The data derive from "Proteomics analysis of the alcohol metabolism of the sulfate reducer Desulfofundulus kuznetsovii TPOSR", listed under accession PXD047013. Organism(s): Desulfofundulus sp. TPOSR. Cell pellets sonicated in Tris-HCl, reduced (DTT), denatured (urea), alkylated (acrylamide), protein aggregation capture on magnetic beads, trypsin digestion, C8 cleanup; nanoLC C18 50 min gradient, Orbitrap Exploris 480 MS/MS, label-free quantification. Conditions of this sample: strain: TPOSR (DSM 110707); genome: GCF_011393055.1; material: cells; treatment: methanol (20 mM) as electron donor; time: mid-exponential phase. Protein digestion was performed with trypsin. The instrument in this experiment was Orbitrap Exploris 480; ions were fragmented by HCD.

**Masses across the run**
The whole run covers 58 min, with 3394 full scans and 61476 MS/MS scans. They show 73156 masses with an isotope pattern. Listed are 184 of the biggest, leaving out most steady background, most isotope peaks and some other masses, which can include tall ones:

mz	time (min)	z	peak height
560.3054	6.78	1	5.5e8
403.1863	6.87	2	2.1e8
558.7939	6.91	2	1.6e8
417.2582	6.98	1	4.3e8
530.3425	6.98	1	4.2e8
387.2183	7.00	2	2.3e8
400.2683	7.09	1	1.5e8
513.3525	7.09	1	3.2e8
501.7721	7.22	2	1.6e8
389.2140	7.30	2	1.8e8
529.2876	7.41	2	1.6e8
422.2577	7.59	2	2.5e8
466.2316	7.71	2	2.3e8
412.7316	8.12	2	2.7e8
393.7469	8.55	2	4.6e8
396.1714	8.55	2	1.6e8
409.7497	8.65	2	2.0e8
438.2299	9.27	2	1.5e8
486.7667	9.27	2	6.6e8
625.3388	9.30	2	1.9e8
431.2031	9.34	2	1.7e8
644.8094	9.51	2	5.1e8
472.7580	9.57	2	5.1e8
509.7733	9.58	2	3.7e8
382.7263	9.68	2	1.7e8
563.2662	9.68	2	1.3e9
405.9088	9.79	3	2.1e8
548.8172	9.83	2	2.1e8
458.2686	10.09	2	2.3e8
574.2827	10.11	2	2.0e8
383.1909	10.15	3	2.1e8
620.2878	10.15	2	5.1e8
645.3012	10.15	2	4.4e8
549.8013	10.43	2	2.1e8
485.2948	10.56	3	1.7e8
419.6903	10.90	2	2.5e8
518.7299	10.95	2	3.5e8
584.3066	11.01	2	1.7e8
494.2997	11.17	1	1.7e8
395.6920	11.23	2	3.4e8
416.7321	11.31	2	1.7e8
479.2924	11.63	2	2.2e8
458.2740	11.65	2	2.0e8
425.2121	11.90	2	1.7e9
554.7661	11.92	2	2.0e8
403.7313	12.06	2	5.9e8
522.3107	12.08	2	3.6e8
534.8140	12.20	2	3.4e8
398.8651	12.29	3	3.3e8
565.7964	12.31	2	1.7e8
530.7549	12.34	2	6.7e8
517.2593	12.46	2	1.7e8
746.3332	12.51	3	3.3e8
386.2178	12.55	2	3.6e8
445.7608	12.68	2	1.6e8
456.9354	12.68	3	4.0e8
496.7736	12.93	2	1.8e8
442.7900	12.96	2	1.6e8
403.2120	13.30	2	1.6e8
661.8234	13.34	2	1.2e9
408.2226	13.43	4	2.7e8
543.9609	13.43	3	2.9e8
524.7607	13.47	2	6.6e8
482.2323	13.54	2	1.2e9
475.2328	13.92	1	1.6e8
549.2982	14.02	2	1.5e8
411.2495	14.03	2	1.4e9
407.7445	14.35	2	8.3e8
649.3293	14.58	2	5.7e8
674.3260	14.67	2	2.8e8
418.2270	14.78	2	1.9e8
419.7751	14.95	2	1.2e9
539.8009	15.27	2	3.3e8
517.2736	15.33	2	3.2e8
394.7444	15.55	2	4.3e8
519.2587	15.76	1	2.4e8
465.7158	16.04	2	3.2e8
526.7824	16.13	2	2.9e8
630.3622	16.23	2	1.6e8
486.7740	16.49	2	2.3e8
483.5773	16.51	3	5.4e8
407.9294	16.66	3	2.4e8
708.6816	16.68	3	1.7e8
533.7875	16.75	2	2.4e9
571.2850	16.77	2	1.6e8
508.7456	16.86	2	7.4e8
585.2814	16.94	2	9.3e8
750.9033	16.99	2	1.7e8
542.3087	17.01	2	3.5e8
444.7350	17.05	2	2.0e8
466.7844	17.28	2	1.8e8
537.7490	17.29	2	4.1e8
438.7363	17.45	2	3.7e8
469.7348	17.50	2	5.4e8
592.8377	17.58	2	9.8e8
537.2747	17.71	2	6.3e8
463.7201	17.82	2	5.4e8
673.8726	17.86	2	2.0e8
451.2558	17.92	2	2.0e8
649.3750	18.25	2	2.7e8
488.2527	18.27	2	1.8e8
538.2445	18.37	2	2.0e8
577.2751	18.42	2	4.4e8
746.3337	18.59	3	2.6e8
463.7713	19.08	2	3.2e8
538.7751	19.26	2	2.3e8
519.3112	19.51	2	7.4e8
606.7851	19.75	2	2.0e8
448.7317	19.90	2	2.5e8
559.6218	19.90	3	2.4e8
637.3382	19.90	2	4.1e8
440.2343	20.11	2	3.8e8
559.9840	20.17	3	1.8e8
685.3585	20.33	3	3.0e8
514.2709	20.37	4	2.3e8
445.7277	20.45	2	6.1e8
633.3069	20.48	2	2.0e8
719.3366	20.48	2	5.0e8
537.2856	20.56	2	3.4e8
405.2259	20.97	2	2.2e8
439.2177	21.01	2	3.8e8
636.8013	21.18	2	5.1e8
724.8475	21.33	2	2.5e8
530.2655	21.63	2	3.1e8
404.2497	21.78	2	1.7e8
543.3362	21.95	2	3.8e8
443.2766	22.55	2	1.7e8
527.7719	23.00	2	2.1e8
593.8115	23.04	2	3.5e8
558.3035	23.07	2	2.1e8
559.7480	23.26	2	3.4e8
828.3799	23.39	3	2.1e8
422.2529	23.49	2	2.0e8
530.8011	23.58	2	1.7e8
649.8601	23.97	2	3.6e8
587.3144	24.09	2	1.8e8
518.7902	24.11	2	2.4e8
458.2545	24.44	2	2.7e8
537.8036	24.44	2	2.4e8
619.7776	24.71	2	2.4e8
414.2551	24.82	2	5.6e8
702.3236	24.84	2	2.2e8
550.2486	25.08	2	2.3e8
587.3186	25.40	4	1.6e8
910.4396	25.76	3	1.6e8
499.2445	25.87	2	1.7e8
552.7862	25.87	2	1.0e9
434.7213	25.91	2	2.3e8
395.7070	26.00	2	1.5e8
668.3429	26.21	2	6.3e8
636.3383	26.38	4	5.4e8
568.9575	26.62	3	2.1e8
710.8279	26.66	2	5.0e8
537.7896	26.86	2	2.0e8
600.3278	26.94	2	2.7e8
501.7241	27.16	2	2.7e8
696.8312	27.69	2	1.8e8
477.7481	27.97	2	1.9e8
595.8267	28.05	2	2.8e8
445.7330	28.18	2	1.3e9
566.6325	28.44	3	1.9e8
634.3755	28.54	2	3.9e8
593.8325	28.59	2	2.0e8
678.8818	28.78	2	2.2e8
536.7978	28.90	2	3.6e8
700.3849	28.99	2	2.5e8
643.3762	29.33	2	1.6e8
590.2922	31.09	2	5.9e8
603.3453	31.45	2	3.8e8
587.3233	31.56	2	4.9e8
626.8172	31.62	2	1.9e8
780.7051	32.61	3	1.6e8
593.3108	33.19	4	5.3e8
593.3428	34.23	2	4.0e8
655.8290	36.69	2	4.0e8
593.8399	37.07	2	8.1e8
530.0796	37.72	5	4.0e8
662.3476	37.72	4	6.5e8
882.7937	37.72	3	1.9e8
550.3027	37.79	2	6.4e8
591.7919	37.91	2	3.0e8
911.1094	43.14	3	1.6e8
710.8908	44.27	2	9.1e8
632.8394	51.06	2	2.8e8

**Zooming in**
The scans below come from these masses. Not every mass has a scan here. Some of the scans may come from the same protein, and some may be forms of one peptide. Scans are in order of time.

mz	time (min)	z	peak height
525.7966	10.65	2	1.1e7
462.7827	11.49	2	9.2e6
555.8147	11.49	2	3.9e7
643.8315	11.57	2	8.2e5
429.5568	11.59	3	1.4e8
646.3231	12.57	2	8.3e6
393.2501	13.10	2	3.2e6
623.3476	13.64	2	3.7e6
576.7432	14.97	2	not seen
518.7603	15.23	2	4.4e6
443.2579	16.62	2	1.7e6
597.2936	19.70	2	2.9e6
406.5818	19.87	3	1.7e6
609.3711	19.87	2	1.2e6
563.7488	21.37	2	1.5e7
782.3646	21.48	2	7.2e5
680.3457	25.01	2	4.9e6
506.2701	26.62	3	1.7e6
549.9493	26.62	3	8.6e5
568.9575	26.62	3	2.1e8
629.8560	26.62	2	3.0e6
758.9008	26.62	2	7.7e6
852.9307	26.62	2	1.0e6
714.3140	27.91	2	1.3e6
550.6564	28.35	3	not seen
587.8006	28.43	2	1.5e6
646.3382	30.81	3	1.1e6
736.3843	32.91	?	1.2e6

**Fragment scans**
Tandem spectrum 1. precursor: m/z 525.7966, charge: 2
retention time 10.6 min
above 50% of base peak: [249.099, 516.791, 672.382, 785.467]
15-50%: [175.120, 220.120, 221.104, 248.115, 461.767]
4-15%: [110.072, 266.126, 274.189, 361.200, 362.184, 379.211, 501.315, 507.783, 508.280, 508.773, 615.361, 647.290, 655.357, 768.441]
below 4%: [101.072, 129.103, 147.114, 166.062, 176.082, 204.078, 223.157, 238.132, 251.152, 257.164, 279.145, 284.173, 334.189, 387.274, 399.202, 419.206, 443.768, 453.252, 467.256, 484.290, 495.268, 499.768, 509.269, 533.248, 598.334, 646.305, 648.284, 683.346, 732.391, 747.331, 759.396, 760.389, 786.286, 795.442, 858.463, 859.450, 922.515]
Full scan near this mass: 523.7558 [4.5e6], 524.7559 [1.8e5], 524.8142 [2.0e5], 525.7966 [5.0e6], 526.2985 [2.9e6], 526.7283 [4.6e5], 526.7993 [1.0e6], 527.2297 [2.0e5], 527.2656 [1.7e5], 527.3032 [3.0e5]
ID: QHLGNNIVR (0.99)
Explained peaks:
* 101.07 = a1
* 110.07 = imm H
* 175.12 = y1
* 223.16 = internal HL-CO
* 238.13 = a2
* 248.12 = b2-H2O
* 249.10 = b2-NH3
* 251.15 = internal HL
* 257.16 = y2-NH3
* 266.13 = b2
* 274.19 = y2
* 361.20 = b3-H2O
* 362.18 = b3-NH3
* 379.21 = b3
* 387.27 = y3
* 399.20 = internal LGNN
* 419.21 = b4-NH3
* 453.25 = y8-NH3 2+
* 461.77 = y8 2+
* 484.29 = y4-NH3
* 501.32 = y4
* 516.79 = parent-H2O 2+
* 533.25 = b5-NH3
* 598.33 = y5-NH3
* 615.36 = y5
* 646.31 = b6-H2O
* 647.29 = b6-NH3
* 655.36 = y6-NH3
* 672.38 = y6
* 759.40 = b7-H2O
* 768.44 = y7-NH3
* 785.47 = y7
* 858.46 = b8-H2O
* 859.45 = b8-NH3

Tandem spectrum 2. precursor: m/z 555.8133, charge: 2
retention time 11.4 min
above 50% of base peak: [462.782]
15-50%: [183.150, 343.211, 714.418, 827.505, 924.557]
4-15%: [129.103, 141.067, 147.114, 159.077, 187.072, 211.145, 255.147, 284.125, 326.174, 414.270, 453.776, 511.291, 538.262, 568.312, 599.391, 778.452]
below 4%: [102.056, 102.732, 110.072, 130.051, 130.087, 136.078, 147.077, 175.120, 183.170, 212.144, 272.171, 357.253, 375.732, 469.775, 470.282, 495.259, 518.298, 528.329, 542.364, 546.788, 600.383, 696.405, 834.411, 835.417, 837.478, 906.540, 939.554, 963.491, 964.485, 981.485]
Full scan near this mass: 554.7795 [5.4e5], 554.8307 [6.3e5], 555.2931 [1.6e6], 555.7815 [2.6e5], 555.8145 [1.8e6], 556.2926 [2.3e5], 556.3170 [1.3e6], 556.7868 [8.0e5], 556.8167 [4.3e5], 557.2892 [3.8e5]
ID: GEPIDGKGPIK (0.99)
Explained peaks:
* 102.06 = imm E
* 129.10 = y1-H2O
* 130.09 = y1-NH3
* 147.11 = y1
* 159.08 = a2
* 183.15 = internal PI-CO
* 187.07 = b2
* 211.15 = internal PI
* 284.13 = b3
* 326.17 = internal PID
* 357.25 = y3
* 414.27 = y4
* 453.78 = y9-H2O 2+
* 462.78 = y9 2+
* 511.29 = internal PIDGK
* 518.30 = y10-H2O 2+
* 542.36 = y5
* 568.31 = internal PIDGKG
* 599.39 = y6
* 696.41 = y7-H2O
* 714.42 = y7
* 827.51 = y8
* 834.41 = b9-NH3
* 906.54 = y9-H2O
* 924.56 = y9

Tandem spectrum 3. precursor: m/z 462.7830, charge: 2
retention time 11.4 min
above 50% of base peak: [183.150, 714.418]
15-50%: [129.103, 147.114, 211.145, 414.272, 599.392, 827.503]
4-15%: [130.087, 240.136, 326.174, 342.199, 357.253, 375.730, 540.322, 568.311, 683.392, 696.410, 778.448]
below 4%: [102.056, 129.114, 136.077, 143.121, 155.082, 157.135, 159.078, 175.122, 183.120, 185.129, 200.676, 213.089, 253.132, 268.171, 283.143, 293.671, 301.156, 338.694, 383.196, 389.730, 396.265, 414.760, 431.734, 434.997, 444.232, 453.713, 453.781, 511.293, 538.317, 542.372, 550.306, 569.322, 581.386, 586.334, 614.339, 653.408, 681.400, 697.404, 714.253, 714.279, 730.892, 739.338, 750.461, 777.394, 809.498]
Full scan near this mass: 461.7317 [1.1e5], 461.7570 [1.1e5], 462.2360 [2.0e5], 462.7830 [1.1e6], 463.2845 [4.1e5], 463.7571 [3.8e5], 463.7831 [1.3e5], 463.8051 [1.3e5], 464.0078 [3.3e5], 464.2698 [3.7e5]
ID: PIDGKGPIK (0.50); else PLDGKGPIK (0.50)
These differ only by I and L, which have the same mass.
Explained peaks under the best match:
* 129.10 = y1-H2O
* 130.09 = y1-NH3
* 147.11 = y1
* 155.08 = internal GP
* 183.15 = a2
* 211.15 = b2
* 326.17 = b3
* 357.25 = y3
* 383.20 = b4
* 389.73 = b8 2+
* 396.27 = y4-H2O
* 414.27 = y4
* 453.78 = parent-H2O 2+
* 511.29 = b5
* 542.37 = y5
* 550.31 = b6-H2O
* 568.31 = b6
* 599.39 = y6
* 696.41 = y7-H2O
* 697.40 = y7-NH3
* 714.42 = y7
* 750.46 = a8
* 778.45 = b8
* 809.50 = y8-H2O
* 827.50 = y8

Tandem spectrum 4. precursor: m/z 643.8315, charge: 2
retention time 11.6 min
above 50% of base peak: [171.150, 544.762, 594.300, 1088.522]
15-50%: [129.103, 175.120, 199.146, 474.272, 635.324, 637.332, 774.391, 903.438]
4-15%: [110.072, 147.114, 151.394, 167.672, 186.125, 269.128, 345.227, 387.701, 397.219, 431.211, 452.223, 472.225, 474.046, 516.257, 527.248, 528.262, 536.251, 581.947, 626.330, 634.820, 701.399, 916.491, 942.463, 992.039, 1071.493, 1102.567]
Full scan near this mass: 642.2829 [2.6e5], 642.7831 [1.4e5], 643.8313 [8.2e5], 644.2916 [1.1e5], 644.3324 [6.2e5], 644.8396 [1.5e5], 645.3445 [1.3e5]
ID: VVGQEHYEVAR (0.99)
Explained peaks:
* 110.07 = imm H
* 171.15 = a2
* 175.12 = y1
* 199.15 = b2
* 345.23 = y3
* 387.70 = y6 2+
* 452.22 = y7 2+
* 474.27 = y4
* 516.26 = y8 2+
* 536.25 = y9-NH3 2+
* 544.76 = y9 2+
* 594.30 = y10 2+
* 635.32 = parent-NH3 2+
* 637.33 = y5
* 774.39 = y6
* 903.44 = y7
* 1071.49 = y9-NH3
* 1088.52 = y9

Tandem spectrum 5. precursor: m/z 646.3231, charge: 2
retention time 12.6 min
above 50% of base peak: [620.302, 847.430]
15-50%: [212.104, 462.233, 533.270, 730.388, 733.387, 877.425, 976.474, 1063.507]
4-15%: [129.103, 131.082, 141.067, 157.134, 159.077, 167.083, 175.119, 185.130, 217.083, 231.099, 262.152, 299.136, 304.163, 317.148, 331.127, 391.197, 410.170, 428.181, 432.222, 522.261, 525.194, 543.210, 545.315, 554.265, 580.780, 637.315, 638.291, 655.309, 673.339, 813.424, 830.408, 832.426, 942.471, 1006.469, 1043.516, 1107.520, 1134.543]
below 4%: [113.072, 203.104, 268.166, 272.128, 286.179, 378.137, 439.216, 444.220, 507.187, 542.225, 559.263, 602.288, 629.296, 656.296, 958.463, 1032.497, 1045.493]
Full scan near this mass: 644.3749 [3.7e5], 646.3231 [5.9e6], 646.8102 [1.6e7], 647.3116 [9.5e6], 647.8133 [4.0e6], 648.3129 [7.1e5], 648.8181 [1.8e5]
ID: LATEM[Oxidation]GQLQER (0.99)
Explained peaks:
* 157.13 = a2
* 175.12 = y1
* 185.13 = b2
* 268.17 = b3-H2O
* 286.18 = b3
* 304.16 = y2
* 378.14 = internal TEM[Oxidation]
* 432.22 = y3
* 439.22 = y7 2+
* 522.26 = y9-CH4SO 2+
* 554.27 = y9 2+
* 580.78 = y10-H2O 2+
* 637.32 = parent-H2O 2+
* 730.39 = y6
* 813.42 = y7-CH4SO
* 877.43 = y7
* 942.47 = y8-CH4SO
* 1006.47 = y8
* 1043.52 = y9-CH4SO
* 1107.52 = y9

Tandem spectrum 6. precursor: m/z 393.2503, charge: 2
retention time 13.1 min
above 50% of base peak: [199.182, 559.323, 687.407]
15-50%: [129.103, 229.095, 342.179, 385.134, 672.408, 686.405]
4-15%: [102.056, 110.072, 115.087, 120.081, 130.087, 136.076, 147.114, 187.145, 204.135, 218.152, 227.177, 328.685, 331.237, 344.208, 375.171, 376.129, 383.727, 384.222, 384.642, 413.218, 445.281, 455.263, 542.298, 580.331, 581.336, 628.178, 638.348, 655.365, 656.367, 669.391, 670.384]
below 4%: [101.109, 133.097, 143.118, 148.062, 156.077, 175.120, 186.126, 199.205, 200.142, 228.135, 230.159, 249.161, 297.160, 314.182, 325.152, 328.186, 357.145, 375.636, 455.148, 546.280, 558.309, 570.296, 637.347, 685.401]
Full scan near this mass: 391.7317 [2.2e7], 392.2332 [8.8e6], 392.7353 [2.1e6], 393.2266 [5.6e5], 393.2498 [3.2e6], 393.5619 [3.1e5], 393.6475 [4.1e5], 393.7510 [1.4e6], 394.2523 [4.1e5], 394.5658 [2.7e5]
ID: LINNIAK (0.99)
Explained peaks:
* 101.11 = imm K
* 129.10 = y1-H2O
* 130.09 = y1-NH3
* 147.11 = y1
* 199.18 = a2
* 200.14 = y2-H2O
* 218.15 = y2
* 227.18 = b2
* 228.14 = internal IN
* 229.10 = internal NN
* 331.24 = y3
* 342.18 = internal INN
* 413.22 = internal NNIA
* 445.28 = y4
* 455.26 = b4
* 542.30 = y5-NH3
* 559.32 = y5
* 672.41 = y6

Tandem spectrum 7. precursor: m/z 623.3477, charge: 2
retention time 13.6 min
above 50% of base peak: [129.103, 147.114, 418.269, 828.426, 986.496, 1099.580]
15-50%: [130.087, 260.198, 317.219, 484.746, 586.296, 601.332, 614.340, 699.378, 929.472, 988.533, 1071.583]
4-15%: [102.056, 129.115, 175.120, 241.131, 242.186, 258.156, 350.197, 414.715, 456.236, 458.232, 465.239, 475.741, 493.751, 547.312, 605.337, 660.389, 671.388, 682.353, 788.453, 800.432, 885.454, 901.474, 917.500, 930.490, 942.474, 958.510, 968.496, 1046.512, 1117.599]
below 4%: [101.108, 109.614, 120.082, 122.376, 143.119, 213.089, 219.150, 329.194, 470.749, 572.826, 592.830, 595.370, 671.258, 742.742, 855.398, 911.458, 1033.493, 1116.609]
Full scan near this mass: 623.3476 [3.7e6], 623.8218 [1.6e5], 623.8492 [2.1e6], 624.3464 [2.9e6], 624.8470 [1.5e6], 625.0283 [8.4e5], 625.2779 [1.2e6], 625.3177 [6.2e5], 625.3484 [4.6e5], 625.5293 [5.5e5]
ID: TRAEQLETGLK (0.99)
Explained peaks:
* 101.11 = imm K
* 102.06 = imm E
* 129.10 = y1-H2O
* 129.12 = imm R
* 130.09 = y1-NH3
* 147.11 = y1
* 241.13 = b2-NH3
* 242.19 = y2-H2O
* 258.16 = b2
* 260.20 = y2
* 317.22 = y3
* 329.19 = b3
* 350.20 = b6 2+
* 414.72 = b7 2+
* 418.27 = y4
* 456.24 = b8-H2O 2+
* 458.23 = b4
* 465.24 = b8 2+
* 484.75 = b9-H2O 2+
* 493.75 = b9 2+
* 547.31 = y5
* 572.83 = y10 2+
* 586.30 = b5
* 614.34 = parent-H2O 2+
* 660.39 = y6
* 671.39 = a6
* 682.35 = b6-NH3
* 699.38 = b6
* 788.45 = y7
* 800.43 = a7
* 828.43 = b7
* 901.47 = a8
* 911.46 = b8-H2O
* 917.50 = y8
* 929.47 = b8
* 968.50 = b9-H2O
* 986.50 = b9
* 988.53 = y9
* 1071.58 = a10
* 1099.58 = b10

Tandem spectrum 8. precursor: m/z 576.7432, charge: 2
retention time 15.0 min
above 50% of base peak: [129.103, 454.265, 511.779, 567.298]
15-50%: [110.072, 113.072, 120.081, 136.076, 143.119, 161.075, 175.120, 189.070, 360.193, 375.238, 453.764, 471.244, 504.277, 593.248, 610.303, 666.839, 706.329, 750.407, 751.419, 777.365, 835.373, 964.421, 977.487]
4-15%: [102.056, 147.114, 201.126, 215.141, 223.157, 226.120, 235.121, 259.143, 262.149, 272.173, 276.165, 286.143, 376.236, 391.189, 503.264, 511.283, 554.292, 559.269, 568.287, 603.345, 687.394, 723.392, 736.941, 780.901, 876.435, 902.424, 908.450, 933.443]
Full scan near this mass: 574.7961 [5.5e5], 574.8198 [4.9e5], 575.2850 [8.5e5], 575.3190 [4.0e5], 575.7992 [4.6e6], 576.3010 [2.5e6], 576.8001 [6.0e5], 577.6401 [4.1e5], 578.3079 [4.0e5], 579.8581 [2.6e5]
ID: GMEELSDEDK (0.90)
Explained peaks:
* 102.06 = imm E
* 129.10 = y1-H2O
* 147.11 = y1
* 161.08 = a2
* 189.07 = b2
* 391.19 = y3
* 593.25 = y5
* 706.33 = y6
* 835.37 = y7
* 964.42 = y8

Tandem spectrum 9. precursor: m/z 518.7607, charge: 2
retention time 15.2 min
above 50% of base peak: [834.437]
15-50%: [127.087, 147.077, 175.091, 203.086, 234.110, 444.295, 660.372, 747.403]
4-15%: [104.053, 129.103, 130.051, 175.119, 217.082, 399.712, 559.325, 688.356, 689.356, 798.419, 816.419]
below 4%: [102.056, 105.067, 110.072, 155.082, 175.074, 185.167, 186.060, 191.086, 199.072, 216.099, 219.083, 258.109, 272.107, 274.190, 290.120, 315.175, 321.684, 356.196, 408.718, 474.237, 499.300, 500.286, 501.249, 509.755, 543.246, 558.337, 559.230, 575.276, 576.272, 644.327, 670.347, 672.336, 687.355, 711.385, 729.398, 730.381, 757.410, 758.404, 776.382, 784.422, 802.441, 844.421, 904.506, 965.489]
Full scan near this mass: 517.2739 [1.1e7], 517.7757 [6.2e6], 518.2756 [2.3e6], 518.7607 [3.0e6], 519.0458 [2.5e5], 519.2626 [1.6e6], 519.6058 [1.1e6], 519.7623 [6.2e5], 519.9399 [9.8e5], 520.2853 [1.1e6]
ID: AMSSTDGLVR (0.99)
Explained peaks:
* 104.05 = imm M
* 147.08 = internal SS-CO
* 175.07 = internal SS
* 175.09 = a2
* 175.12 = y1
* 191.09 = internal MS-CO
* 199.07 = internal TD-H2O
* 203.09 = b2
* 217.08 = internal TD
* 219.08 = internal MS
* 272.11 = b3-H2O
* 274.19 = y2
* 290.12 = b3
* 321.68 = y6-H2O 2+
* 408.72 = y8-H2O 2+
* 444.30 = y4
* 474.24 = y9-H2O 2+
* 509.76 = parent-H2O 2+
* 559.33 = y5
* 660.37 = y6
* 729.40 = y7-H2O
* 730.38 = y7-NH3
* 747.40 = y7
* 816.42 = y8-H2O
* 834.44 = y8
* 965.49 = y9

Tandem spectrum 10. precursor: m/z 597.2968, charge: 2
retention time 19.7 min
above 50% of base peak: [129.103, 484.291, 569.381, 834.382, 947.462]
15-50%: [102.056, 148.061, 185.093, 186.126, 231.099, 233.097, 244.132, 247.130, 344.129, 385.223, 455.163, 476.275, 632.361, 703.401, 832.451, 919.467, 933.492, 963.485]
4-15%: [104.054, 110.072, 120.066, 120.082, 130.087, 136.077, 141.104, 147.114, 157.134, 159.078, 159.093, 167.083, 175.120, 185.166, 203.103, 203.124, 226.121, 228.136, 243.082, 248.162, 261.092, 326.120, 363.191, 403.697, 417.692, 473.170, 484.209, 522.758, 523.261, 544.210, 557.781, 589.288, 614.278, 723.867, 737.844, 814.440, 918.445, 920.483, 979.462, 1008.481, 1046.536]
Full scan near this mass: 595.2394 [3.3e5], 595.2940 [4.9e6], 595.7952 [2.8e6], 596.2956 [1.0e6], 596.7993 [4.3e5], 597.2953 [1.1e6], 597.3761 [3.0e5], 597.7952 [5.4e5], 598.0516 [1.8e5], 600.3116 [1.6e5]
ID: EMTEAGVLDKT (0.90)
Explained peaks:
* 102.06 = a1
* 104.05 = imm M
* 120.07 = y1
* 228.14 = internal AGV
* 233.10 = a2
* 243.08 = b2-H2O
* 248.16 = y2
* 261.09 = b2
* 344.13 = b3-H2O
* 363.19 = y3
* 473.17 = b4-H2O
* 476.28 = y4
* 544.21 = b5-H2O
* 632.36 = y6
* 703.40 = y7
* 814.44 = y8-H2O
* 832.45 = y8
* 933.49 = y9
* 1046.54 = y10-H2O

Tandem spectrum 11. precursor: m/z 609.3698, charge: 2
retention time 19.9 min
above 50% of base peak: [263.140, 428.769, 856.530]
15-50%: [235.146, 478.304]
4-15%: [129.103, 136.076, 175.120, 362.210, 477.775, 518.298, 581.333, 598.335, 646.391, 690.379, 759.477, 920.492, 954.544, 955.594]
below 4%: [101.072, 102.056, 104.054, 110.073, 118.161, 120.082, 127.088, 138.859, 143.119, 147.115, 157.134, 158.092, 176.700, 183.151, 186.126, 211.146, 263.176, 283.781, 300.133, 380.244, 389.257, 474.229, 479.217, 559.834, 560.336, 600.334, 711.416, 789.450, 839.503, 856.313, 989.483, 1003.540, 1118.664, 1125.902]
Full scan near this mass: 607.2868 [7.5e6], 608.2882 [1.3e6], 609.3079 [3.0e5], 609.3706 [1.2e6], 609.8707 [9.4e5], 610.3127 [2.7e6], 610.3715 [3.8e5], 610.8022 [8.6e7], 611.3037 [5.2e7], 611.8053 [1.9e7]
ID: VYVPLKETIR (0.99)
Explained peaks:
* 102.06 = imm E
* 136.08 = imm Y
* 158.09 = y1-NH3
* 175.12 = y1
* 183.15 = internal PL-CO
* 211.15 = internal PL
* 235.15 = a2
* 263.14 = b2
* 362.21 = b3
* 380.24 = y6 2+
* 389.26 = y3
* 428.77 = y7 2+
* 478.30 = y8 2+
* 518.30 = y4
* 559.83 = y9 2+
* 560.34 = y9 2+ isotope
* 646.39 = y5
* 759.48 = y6
* 839.50 = y7-NH3
* 856.53 = y7
* 955.59 = y8
* 1118.66 = y9

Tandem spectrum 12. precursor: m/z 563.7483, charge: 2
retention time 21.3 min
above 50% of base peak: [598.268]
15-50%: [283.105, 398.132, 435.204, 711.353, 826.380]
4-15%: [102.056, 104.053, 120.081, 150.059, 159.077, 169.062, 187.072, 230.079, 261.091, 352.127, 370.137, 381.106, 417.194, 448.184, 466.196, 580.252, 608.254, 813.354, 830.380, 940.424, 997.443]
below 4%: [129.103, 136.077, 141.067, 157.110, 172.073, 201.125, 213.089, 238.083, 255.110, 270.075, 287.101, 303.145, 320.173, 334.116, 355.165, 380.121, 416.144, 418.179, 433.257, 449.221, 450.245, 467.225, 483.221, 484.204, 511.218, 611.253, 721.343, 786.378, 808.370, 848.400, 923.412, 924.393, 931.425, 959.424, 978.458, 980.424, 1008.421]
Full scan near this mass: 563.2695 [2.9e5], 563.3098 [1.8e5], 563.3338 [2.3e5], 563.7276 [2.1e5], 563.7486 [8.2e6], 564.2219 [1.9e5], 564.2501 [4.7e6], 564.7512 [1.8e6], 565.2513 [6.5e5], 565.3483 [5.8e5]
ID: EGNDLYREM (0.99)
Explained peaks:
* 102.06 = a1
* 104.05 = imm M
* 136.08 = imm Y
* 150.06 = y1
* 159.08 = a2
* 169.06 = b2-H2O
* 172.07 = internal GN
* 187.07 = b2
* 230.08 = internal ND
* 261.09 = y2-H2O
* 283.11 = b3-H2O
* 287.10 = internal GND
* 320.17 = internal YR
* 398.13 = b4-H2O
* 416.14 = b4
* 417.19 = y3-H2O
* 418.18 = y3-NH3
* 433.26 = internal LYR
* 435.20 = y3
* 511.22 = b5-H2O
* 580.25 = y4-H2O
* 598.27 = y4
* 711.35 = y5
* 808.37 = y6-H2O
* 826.38 = y6
* 830.38 = b7-H2O
* 848.40 = b7
* 940.42 = y7
* 959.42 = b8-H2O
* 980.42 = y8-NH3
* 997.44 = y8

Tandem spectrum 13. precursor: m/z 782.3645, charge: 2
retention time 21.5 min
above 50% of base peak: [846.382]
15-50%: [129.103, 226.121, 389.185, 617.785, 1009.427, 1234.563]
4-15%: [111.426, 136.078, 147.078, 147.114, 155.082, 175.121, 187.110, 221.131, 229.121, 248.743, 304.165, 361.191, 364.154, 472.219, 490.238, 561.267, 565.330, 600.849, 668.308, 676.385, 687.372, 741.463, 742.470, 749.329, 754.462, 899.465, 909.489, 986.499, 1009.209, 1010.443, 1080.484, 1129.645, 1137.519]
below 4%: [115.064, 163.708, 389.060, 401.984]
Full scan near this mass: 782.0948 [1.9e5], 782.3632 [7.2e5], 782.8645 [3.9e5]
ID: IDTPGAYPGMGAEER (0.99)
Explained peaks:
* 136.08 = imm Y
* 155.08 = internal PG
* 175.12 = y1
* 226.12 = internal PGA
* 229.12 = b2
* 304.17 = y2
* 389.19 = internal PGAY
* 561.27 = y5
* 617.79 = y12 2+
* 668.31 = y13 2+
* 749.33 = y7
* 846.38 = y8
* 1080.48 = y10
* 1137.52 = y11
* 1234.56 = y12

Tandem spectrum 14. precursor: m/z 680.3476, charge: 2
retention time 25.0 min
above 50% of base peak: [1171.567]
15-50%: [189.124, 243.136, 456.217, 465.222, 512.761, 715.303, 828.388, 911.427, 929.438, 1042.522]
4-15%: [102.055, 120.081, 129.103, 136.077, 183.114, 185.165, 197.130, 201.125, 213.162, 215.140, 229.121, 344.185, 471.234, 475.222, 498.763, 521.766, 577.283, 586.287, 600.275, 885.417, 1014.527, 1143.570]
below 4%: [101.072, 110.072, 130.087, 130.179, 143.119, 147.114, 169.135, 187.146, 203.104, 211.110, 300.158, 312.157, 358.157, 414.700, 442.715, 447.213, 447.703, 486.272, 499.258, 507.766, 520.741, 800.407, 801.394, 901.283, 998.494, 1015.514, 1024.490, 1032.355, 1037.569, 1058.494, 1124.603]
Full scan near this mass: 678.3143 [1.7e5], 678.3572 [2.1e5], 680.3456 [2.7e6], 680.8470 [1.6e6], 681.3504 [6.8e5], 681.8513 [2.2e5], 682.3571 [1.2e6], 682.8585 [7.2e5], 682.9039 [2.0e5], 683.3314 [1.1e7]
ID: REGQEDLTLEVA (0.99)
Explained peaks:
* 101.07 = imm Q
* 102.06 = imm E
* 187.15 = internal LT-CO
* 189.12 = y2
* 197.13 = internal LT-H2O
* 201.13 = internal DL-CO
* 215.14 = internal LT
* 229.12 = internal DL
* 243.14 = internal LE
* 300.16 = y3-H2O
* 344.19 = internal TLE
* 358.16 = b6 2+
* 414.70 = b7 2+
* 456.22 = b8-H2O 2+
* 465.22 = b8 2+
* 471.23 = b4
* 512.76 = b9-H2O 2+
* 521.77 = b9 2+
* 577.28 = b10-H2O 2+
* 586.29 = b10 2+
* 600.28 = b5
* 715.30 = b6
* 828.39 = b7
* 911.43 = b8-H2O
* 929.44 = b8
* 1014.53 = a9
* 1042.52 = b9
* 1143.57 = a10
* 1171.57 = b10

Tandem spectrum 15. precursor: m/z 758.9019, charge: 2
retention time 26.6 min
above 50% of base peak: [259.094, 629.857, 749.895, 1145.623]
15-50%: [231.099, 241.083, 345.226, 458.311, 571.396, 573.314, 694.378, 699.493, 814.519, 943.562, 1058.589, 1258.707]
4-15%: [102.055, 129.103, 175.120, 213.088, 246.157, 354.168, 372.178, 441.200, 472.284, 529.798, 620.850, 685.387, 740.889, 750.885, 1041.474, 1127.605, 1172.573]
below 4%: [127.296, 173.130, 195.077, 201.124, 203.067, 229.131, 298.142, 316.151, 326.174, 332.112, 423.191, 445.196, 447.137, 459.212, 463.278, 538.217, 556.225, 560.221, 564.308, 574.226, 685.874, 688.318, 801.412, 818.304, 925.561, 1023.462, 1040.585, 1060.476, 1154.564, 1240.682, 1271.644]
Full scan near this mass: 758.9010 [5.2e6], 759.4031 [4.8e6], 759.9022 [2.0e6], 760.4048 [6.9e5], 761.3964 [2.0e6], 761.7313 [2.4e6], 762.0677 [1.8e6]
ID: EELSDEDKLIVAR (0.99)
Explained peaks:
* 102.06 = a1
* 173.13 = internal LS-CO
* 175.12 = y1
* 201.12 = internal LS
* 203.07 = internal SD
* 229.13 = y2-NH3
* 231.10 = a2
* 241.08 = b2-H2O
* 246.16 = y2
* 259.09 = b2
* 298.14 = internal LSD-H2O
* 316.15 = internal LSD
* 332.11 = internal SDE
* 345.23 = y3
* 354.17 = b3-H2O
* 372.18 = b3
* 441.20 = b4-H2O
* 445.20 = internal ELSD
* 447.14 = internal SDED
* 458.31 = y4
* 459.21 = b4
* 463.28 = y8-H2O 2+
* 472.28 = y8 2+
* 529.80 = y9 2+
* 556.23 = b5-H2O
* 564.31 = y10-H2O 2+
* 571.40 = y5
* 573.31 = y10 2+
* 620.85 = y11-H2O 2+
* 629.86 = y11 2+
* 694.38 = y12 2+
* 699.49 = y6
* 749.90 = parent-H2O 2+
* 814.52 = y7
* 818.30 = b7
* 943.56 = y8
* 1040.59 = y9-H2O
* 1041.47 = b9-H2O
* 1058.59 = y9
* 1127.61 = y10-H2O
* 1145.62 = y10
* 1154.56 = b10-H2O
* 1172.57 = b10
* 1258.71 = y11
* 1271.64 = b11

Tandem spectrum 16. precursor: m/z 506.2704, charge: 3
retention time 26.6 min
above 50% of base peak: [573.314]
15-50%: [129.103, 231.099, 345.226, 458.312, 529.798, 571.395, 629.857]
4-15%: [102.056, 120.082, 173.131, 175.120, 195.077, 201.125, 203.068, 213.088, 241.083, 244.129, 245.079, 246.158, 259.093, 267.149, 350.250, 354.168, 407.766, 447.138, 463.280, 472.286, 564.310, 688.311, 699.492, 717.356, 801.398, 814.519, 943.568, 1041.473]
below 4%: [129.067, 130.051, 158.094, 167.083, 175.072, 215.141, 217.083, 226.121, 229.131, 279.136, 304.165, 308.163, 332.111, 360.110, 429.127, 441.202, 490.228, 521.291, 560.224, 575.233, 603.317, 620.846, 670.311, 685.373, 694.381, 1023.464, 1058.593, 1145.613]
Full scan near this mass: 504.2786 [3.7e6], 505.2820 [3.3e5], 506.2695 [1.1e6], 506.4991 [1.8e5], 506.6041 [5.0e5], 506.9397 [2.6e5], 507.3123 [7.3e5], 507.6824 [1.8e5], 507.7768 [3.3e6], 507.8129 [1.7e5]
The same neutral mass as scan 15, at another charge and at about the same time. Recurring here: that scan's y8, y8 2+, y9, y9 2+, y10, y10 2+, y11 2+ and y12 2+.
ID: EELSDEDKLIVAR (0.99)
Explained peaks:
* 102.06 = a1
* 158.09 = y1-NH3
* 173.13 = internal LS-CO
* 175.07 = internal SD-CO
* 175.12 = y1
* 201.13 = internal LS
* 203.07 = internal SD
* 217.08 = internal DE-CO
* 229.13 = y2-NH3
* 231.10 = a2
* 241.08 = b2-H2O
* 244.13 = internal DK
* 245.08 = internal DE
* 246.16 = y2
* 259.09 = b2
* 332.11 = internal SDE
* 345.23 = y3
* 350.25 = y6 2+
* 354.17 = b3-H2O
* 407.77 = y7 2+
* 441.20 = b4-H2O
* 447.14 = internal SDED
* 458.31 = y4
* 463.28 = y8-H2O 2+
* 472.29 = y8 2+
* 521.29 = y9-NH3 2+
* 529.80 = y9 2+
* 564.31 = y10-H2O 2+
* 571.40 = y5
* 573.31 = y10 2+
* 620.85 = y11-H2O 2+
* 629.86 = y11 2+
* 685.37 = y12-H2O 2+
* 694.38 = y12 2+
* 699.49 = y6
* 814.52 = y7
* 943.57 = y8
* 1041.47 = b9-H2O
* 1058.59 = y9
* 1145.61 = y10

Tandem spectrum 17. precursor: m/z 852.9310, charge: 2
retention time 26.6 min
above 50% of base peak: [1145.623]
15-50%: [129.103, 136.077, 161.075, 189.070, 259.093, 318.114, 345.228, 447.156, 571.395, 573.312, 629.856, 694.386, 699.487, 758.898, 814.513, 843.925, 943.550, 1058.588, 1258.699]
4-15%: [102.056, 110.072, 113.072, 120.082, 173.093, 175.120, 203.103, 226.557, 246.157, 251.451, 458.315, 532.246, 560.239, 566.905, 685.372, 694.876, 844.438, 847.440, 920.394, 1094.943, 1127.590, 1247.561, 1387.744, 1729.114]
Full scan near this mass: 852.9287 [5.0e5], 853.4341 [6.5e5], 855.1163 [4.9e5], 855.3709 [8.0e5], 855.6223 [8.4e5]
Relative to scan 16, this peptide measures about 188.06 Da heavier. The two peak together, so the shorter may have broken off the longer in the ion source. The peaks in common include scan 16's y6, y7, y8, y9, y10, y10 2+, y11 2+ and y12 2+. Moved by the same mass: scan 16's b2 to 447.16 (b4 here).
ID: GMEELSDEDKLIVAR (0.99)
Explained peaks:
* 102.06 = imm E
* 161.08 = a2
* 175.12 = y1
* 189.07 = b2
* 246.16 = y2
* 259.09 = internal EE
* 318.11 = b3
* 345.23 = y3
* 447.16 = b4
* 458.32 = y4
* 532.25 = a5
* 560.24 = b5
* 571.40 = y5
* 573.31 = y10 2+
* 629.86 = y11 2+
* 685.37 = y12-H2O 2+
* 694.39 = y12 2+
* 699.49 = y6
* 758.90 = y13 2+
* 814.51 = y7
* 843.93 = parent-H2O 2+
* 943.55 = y8
* 1058.59 = y9
* 1145.62 = y10
* 1247.56 = b11
* 1258.70 = y11
* 1387.74 = y12

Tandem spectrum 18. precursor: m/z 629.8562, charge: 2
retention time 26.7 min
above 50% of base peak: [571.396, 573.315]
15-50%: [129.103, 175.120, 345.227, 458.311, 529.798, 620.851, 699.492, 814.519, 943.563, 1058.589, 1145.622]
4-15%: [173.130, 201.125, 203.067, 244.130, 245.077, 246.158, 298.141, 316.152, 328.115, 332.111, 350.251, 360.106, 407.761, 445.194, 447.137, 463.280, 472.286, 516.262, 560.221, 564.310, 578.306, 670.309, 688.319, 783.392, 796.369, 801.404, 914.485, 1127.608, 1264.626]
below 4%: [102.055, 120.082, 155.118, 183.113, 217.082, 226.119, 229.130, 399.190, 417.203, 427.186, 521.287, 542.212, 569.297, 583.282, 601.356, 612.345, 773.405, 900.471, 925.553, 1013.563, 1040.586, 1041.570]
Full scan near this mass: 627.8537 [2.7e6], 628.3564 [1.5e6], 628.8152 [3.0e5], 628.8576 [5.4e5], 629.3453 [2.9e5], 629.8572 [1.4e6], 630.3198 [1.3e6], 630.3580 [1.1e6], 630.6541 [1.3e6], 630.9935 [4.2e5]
Relative to scan 15, this peptide measures about 258.09 Da lighter. The two peak together, so the shorter may have broken off the longer in the ion source. Shared peaks include that scan's y6, y7, y8, y8 2+, y9, y9 2+, y10 and y10 2+. Shifted by that mass: scan 15's b4 to 201.13 (b2 here), b7 to 560.22 (b5 here), b10 to 914.49 (b8 here), b11 to 1013.56 (b9 here).
ID: LSDEDKLIVAR (0.99)
Explained peaks:
* 102.06 = imm E
* 173.13 = a2
* 175.12 = y1
* 183.11 = b2-H2O
* 201.13 = b2
* 203.07 = internal SD
* 217.08 = internal DE-CO
* 229.13 = y2-NH3
* 244.13 = internal DK
* 245.08 = internal DE
* 246.16 = y2
* 298.14 = b3-H2O
* 316.15 = b3
* 332.11 = internal SDE
* 345.23 = y3
* 350.25 = y6 2+
* 360.11 = internal DED
* 407.76 = y7 2+
* 417.20 = a4
* 427.19 = b4-H2O
* 445.19 = b4
* 447.14 = internal SDED
* 458.31 = y4
* 463.28 = y8-H2O 2+
* 472.29 = y8 2+
* 521.29 = y9-NH3 2+
* 529.80 = y9 2+
* 542.21 = b5-H2O
* 560.22 = b5
* 564.31 = y10-H2O 2+
* 571.40 = y5
* 573.32 = y10 2+
* 620.85 = parent-H2O 2+
* 670.31 = b6-H2O
* 688.32 = b6
* 699.49 = y6
* 773.41 = a7
* 783.39 = b7-H2O
* 801.40 = b7
* 814.52 = y7
* 914.49 = b8
* 925.55 = y8-H2O
* 943.56 = y8
* 1013.56 = b9
* 1040.59 = y9-H2O
* 1041.57 = y9-NH3
* 1058.59 = y9
* 1127.61 = y10-H2O
* 1145.62 = y10

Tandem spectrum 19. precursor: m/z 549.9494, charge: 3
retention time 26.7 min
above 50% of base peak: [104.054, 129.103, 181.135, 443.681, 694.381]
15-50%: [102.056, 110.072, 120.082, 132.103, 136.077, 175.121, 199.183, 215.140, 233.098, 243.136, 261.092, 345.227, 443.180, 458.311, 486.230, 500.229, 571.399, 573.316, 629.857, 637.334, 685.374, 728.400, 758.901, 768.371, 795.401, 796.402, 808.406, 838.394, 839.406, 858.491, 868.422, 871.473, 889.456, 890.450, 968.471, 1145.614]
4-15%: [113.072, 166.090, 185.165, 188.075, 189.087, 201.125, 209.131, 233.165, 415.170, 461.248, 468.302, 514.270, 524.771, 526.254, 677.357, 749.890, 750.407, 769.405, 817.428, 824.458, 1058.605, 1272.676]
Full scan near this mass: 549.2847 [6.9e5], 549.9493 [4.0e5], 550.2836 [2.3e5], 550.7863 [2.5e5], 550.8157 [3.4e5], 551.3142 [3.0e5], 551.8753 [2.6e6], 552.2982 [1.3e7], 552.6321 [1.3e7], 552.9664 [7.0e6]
Relative to scan 17, this peptide measures about 57.02 Da lighter. The two peak together, so the shorter may have broken off the longer in the ion source. Recurring here: that scan's y3, y4, y5, y10, y10 2+, y11 2+, y12 2+ and y13 2+. Shifted by that mass: scan 17's b3 to 261.09 (b2 here).
ID: MEELSDEDKLIVAR (0.99)
Explained peaks:
* 102.06 = imm E
* 104.05 = imm M
* 175.12 = y1
* 233.10 = a2
* 261.09 = b2
* 345.23 = y3
* 458.31 = y4
* 571.40 = y5
* 573.32 = y10 2+
* 629.86 = y11 2+
* 685.37 = y12-H2O 2+
* 694.38 = y12 2+
* 749.89 = y13-H2O 2+
* 758.90 = y13 2+
* 1145.61 = y10

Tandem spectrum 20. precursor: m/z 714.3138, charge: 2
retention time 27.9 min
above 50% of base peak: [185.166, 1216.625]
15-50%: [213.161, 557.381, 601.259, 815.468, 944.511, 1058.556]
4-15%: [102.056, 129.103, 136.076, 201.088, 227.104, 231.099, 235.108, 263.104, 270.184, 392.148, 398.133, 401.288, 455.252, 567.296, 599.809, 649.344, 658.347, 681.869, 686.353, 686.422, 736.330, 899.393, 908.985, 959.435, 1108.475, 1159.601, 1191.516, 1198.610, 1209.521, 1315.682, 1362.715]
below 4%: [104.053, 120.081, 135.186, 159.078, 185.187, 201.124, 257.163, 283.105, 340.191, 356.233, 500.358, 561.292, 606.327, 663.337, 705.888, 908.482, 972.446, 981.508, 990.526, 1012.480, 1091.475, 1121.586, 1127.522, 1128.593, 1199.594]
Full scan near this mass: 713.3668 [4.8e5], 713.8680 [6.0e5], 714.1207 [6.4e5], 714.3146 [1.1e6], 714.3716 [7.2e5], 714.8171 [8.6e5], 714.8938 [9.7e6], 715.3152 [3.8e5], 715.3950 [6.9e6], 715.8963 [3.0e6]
Compared with scan 12, the neutral mass is about 301.13 Da heavier. Moved by the same mass: scan 12's y3 to 736.33 (y6 here), y4 to 899.39 (y7 here), y5 to 1012.48 (y8 here).
ID: EGNDLYREMTEA (0.90)
Explained peaks:
* 102.06 = a1
* 104.05 = imm M
* 136.08 = imm Y
* 159.08 = a2
* 201.09 = y2-H2O
* 283.11 = b3-H2O
* 398.13 = b4-H2O
* 736.33 = y6
* 899.39 = y7
* 1012.48 = y8
* 1108.48 = b9
* 1191.52 = b10-H2O
* 1209.52 = b10

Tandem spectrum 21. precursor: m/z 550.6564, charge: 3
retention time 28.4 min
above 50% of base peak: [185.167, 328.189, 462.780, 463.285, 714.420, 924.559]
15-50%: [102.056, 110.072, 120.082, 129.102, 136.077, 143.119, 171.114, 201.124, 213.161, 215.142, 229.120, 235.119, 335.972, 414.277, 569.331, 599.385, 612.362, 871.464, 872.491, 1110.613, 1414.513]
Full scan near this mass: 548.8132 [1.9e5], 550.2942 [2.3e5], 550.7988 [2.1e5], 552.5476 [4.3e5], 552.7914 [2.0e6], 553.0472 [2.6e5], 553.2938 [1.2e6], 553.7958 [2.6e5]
Compared with scan 2, this peptide measures about 539.34 Da heavier. Recurring here: scan 2's y4, y6, y7, y9 and y9 2+.
ID: LVDVLGEPIDGKGPIK (0.99)
Explained peaks:
* 102.06 = imm E
* 129.10 = y1-H2O
* 143.12 = internal LG-CO
* 171.11 = internal LG
* 185.17 = a2
* 201.12 = internal ID-CO
* 213.16 = b2
* 229.12 = internal ID
* 328.19 = b3
* 414.28 = y4
* 462.78 = y9 2+
* 463.29 = y9 2+ isotope
* 599.39 = y6
* 612.36 = y12 2+
* 714.42 = y7
* 924.56 = y9
* 1110.61 = y11

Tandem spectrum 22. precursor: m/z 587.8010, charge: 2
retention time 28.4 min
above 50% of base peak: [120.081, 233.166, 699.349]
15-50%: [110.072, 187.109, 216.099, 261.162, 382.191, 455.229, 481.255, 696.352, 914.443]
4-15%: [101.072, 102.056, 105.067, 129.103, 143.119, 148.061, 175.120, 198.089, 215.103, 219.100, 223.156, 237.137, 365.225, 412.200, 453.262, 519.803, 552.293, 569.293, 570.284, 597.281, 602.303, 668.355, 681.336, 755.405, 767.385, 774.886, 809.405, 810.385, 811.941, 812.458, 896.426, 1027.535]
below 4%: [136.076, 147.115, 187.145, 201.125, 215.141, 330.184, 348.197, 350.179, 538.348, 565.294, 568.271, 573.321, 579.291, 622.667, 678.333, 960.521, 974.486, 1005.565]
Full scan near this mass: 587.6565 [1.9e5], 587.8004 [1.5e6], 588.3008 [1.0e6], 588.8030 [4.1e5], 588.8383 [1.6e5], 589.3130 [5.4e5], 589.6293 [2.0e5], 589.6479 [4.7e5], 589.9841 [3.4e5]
ID: FLSQPFHVAE (0.99)
Explained peaks:
* 101.07 = imm Q
* 102.06 = imm E
* 110.07 = imm H
* 120.08 = imm F
* 148.06 = y1
* 198.09 = internal SQ-H2O
* 201.13 = internal LS
* 216.10 = internal SQ
* 219.10 = y2
* 233.17 = a2
* 237.14 = internal HV
* 261.16 = b2
* 330.18 = b3-H2O
* 348.20 = b3
* 350.18 = y6 2+
* 382.19 = internal PFH
* 455.23 = y4
* 481.26 = internal PFHV
* 552.29 = internal PFHVA
* 579.29 = parent-NH3 2+
* 602.30 = y5
* 681.34 = y6-H2O
* 699.35 = y6
* 809.41 = y7-H2O
* 810.39 = y7-NH3
* 896.43 = y8-H2O
* 914.44 = y8
* 1027.54 = b9

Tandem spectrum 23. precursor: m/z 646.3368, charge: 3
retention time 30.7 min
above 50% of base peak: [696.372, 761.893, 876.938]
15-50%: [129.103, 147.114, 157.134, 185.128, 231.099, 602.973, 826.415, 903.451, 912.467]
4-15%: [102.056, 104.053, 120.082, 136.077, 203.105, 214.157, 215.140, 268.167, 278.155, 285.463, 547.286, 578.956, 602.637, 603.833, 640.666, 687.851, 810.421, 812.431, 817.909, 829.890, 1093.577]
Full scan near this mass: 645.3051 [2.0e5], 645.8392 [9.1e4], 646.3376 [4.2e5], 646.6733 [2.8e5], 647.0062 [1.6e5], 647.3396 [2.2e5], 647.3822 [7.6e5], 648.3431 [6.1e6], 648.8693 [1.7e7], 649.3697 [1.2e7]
Against scan 5, the neutral mass is about 645.36 Da heavier. The peaks in common include that scan's b2. Moved by the same mass, divided by the ion's charge: that scan's y7 2+ to 761.89 (y13 2+ here), y9 2+ to 876.94 (y15 2+ here).
ID: LATEMGQLQERITSTMK (0.99)
Explained peaks:
* 102.06 = imm E
* 104.05 = imm M
* 129.10 = y1-H2O
* 147.11 = y1
* 157.13 = a2
* 185.13 = b2
* 203.11 = internal TE-CO
* 215.14 = internal IT
* 231.10 = internal TE
* 268.17 = b3-H2O
* 278.16 = y2
* 547.29 = y9 2+
* 603.83 = y10 2+
* 640.67 = parent-NH3 3+
* 696.37 = y12 2+
* 761.89 = y13 2+
* 817.91 = y14-NH3 2+
* 826.42 = y14 2+
* 876.94 = y15 2+
* 903.45 = y16-H2O 2+
* 1093.58 = y9

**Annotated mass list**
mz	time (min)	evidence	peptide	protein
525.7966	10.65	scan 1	QHLGNNIVR	atpD
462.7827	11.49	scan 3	PIDGKGPIK (I or L uncertain)	atpD
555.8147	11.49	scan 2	GEPIDGKGPIK	atpD
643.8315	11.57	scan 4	VVGQEHYEVAR	atpD
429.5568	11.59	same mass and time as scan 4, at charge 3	VVGQEHYEVAR	atpD
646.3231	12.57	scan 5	LATEM[Oxidation]GQLQER	atpD
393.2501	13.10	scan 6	LINNIAK	atpD
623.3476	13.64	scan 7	TRAEQLETGLK	atpD
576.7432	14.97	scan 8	GMEELSDEDK	atpD
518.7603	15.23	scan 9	AMSSTDGLVR	atpD
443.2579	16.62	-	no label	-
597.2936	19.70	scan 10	EMTEAGVLDKT	atpD
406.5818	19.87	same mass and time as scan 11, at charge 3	VYVPLKETIR	atpD
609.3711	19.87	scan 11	VYVPLKETIR	atpD
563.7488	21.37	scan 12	EGNDLYREM	atpD
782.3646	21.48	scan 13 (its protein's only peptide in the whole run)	IDTPGAYPGMGAEER	accA (rests on one peptide)
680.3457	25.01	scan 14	REGQEDLTLEVA	atpD
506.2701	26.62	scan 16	EELSDEDKLIVAR	atpD
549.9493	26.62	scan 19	MEELSDEDKLIVAR	atpD
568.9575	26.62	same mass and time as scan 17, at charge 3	GMEELSDEDKLIVAR	atpD
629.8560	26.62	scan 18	LSDEDKLIVAR	atpD
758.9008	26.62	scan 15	EELSDEDKLIVAR	atpD
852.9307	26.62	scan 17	GMEELSDEDKLIVAR	atpD
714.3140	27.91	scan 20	EGNDLYREMTEA	atpD
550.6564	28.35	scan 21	LVDVLGEPIDGKGPIK	atpD
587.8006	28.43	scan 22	FLSQPFHVAE	atpD
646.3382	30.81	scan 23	LATEMGQLQERITSTMK	atpD
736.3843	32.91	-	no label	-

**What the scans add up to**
- Scans 1, 2, 3, 4, 5, 6, 7, 8, 9, 10, 11, 12, 14, 15, 16, 17, 18, 19, 20, 21, 22 and 23: 21 peptides of ATP synthase subunit beta (atpD, A0A1M6HP77, Desulfofundulus thermosubterraneus). These scans cover residues 34-54, 57-66, 89-104, 123-133, 164-170, 187-204, 274-290, 351-361, 381-395, 402-411 and 419-428 of its 467 residues.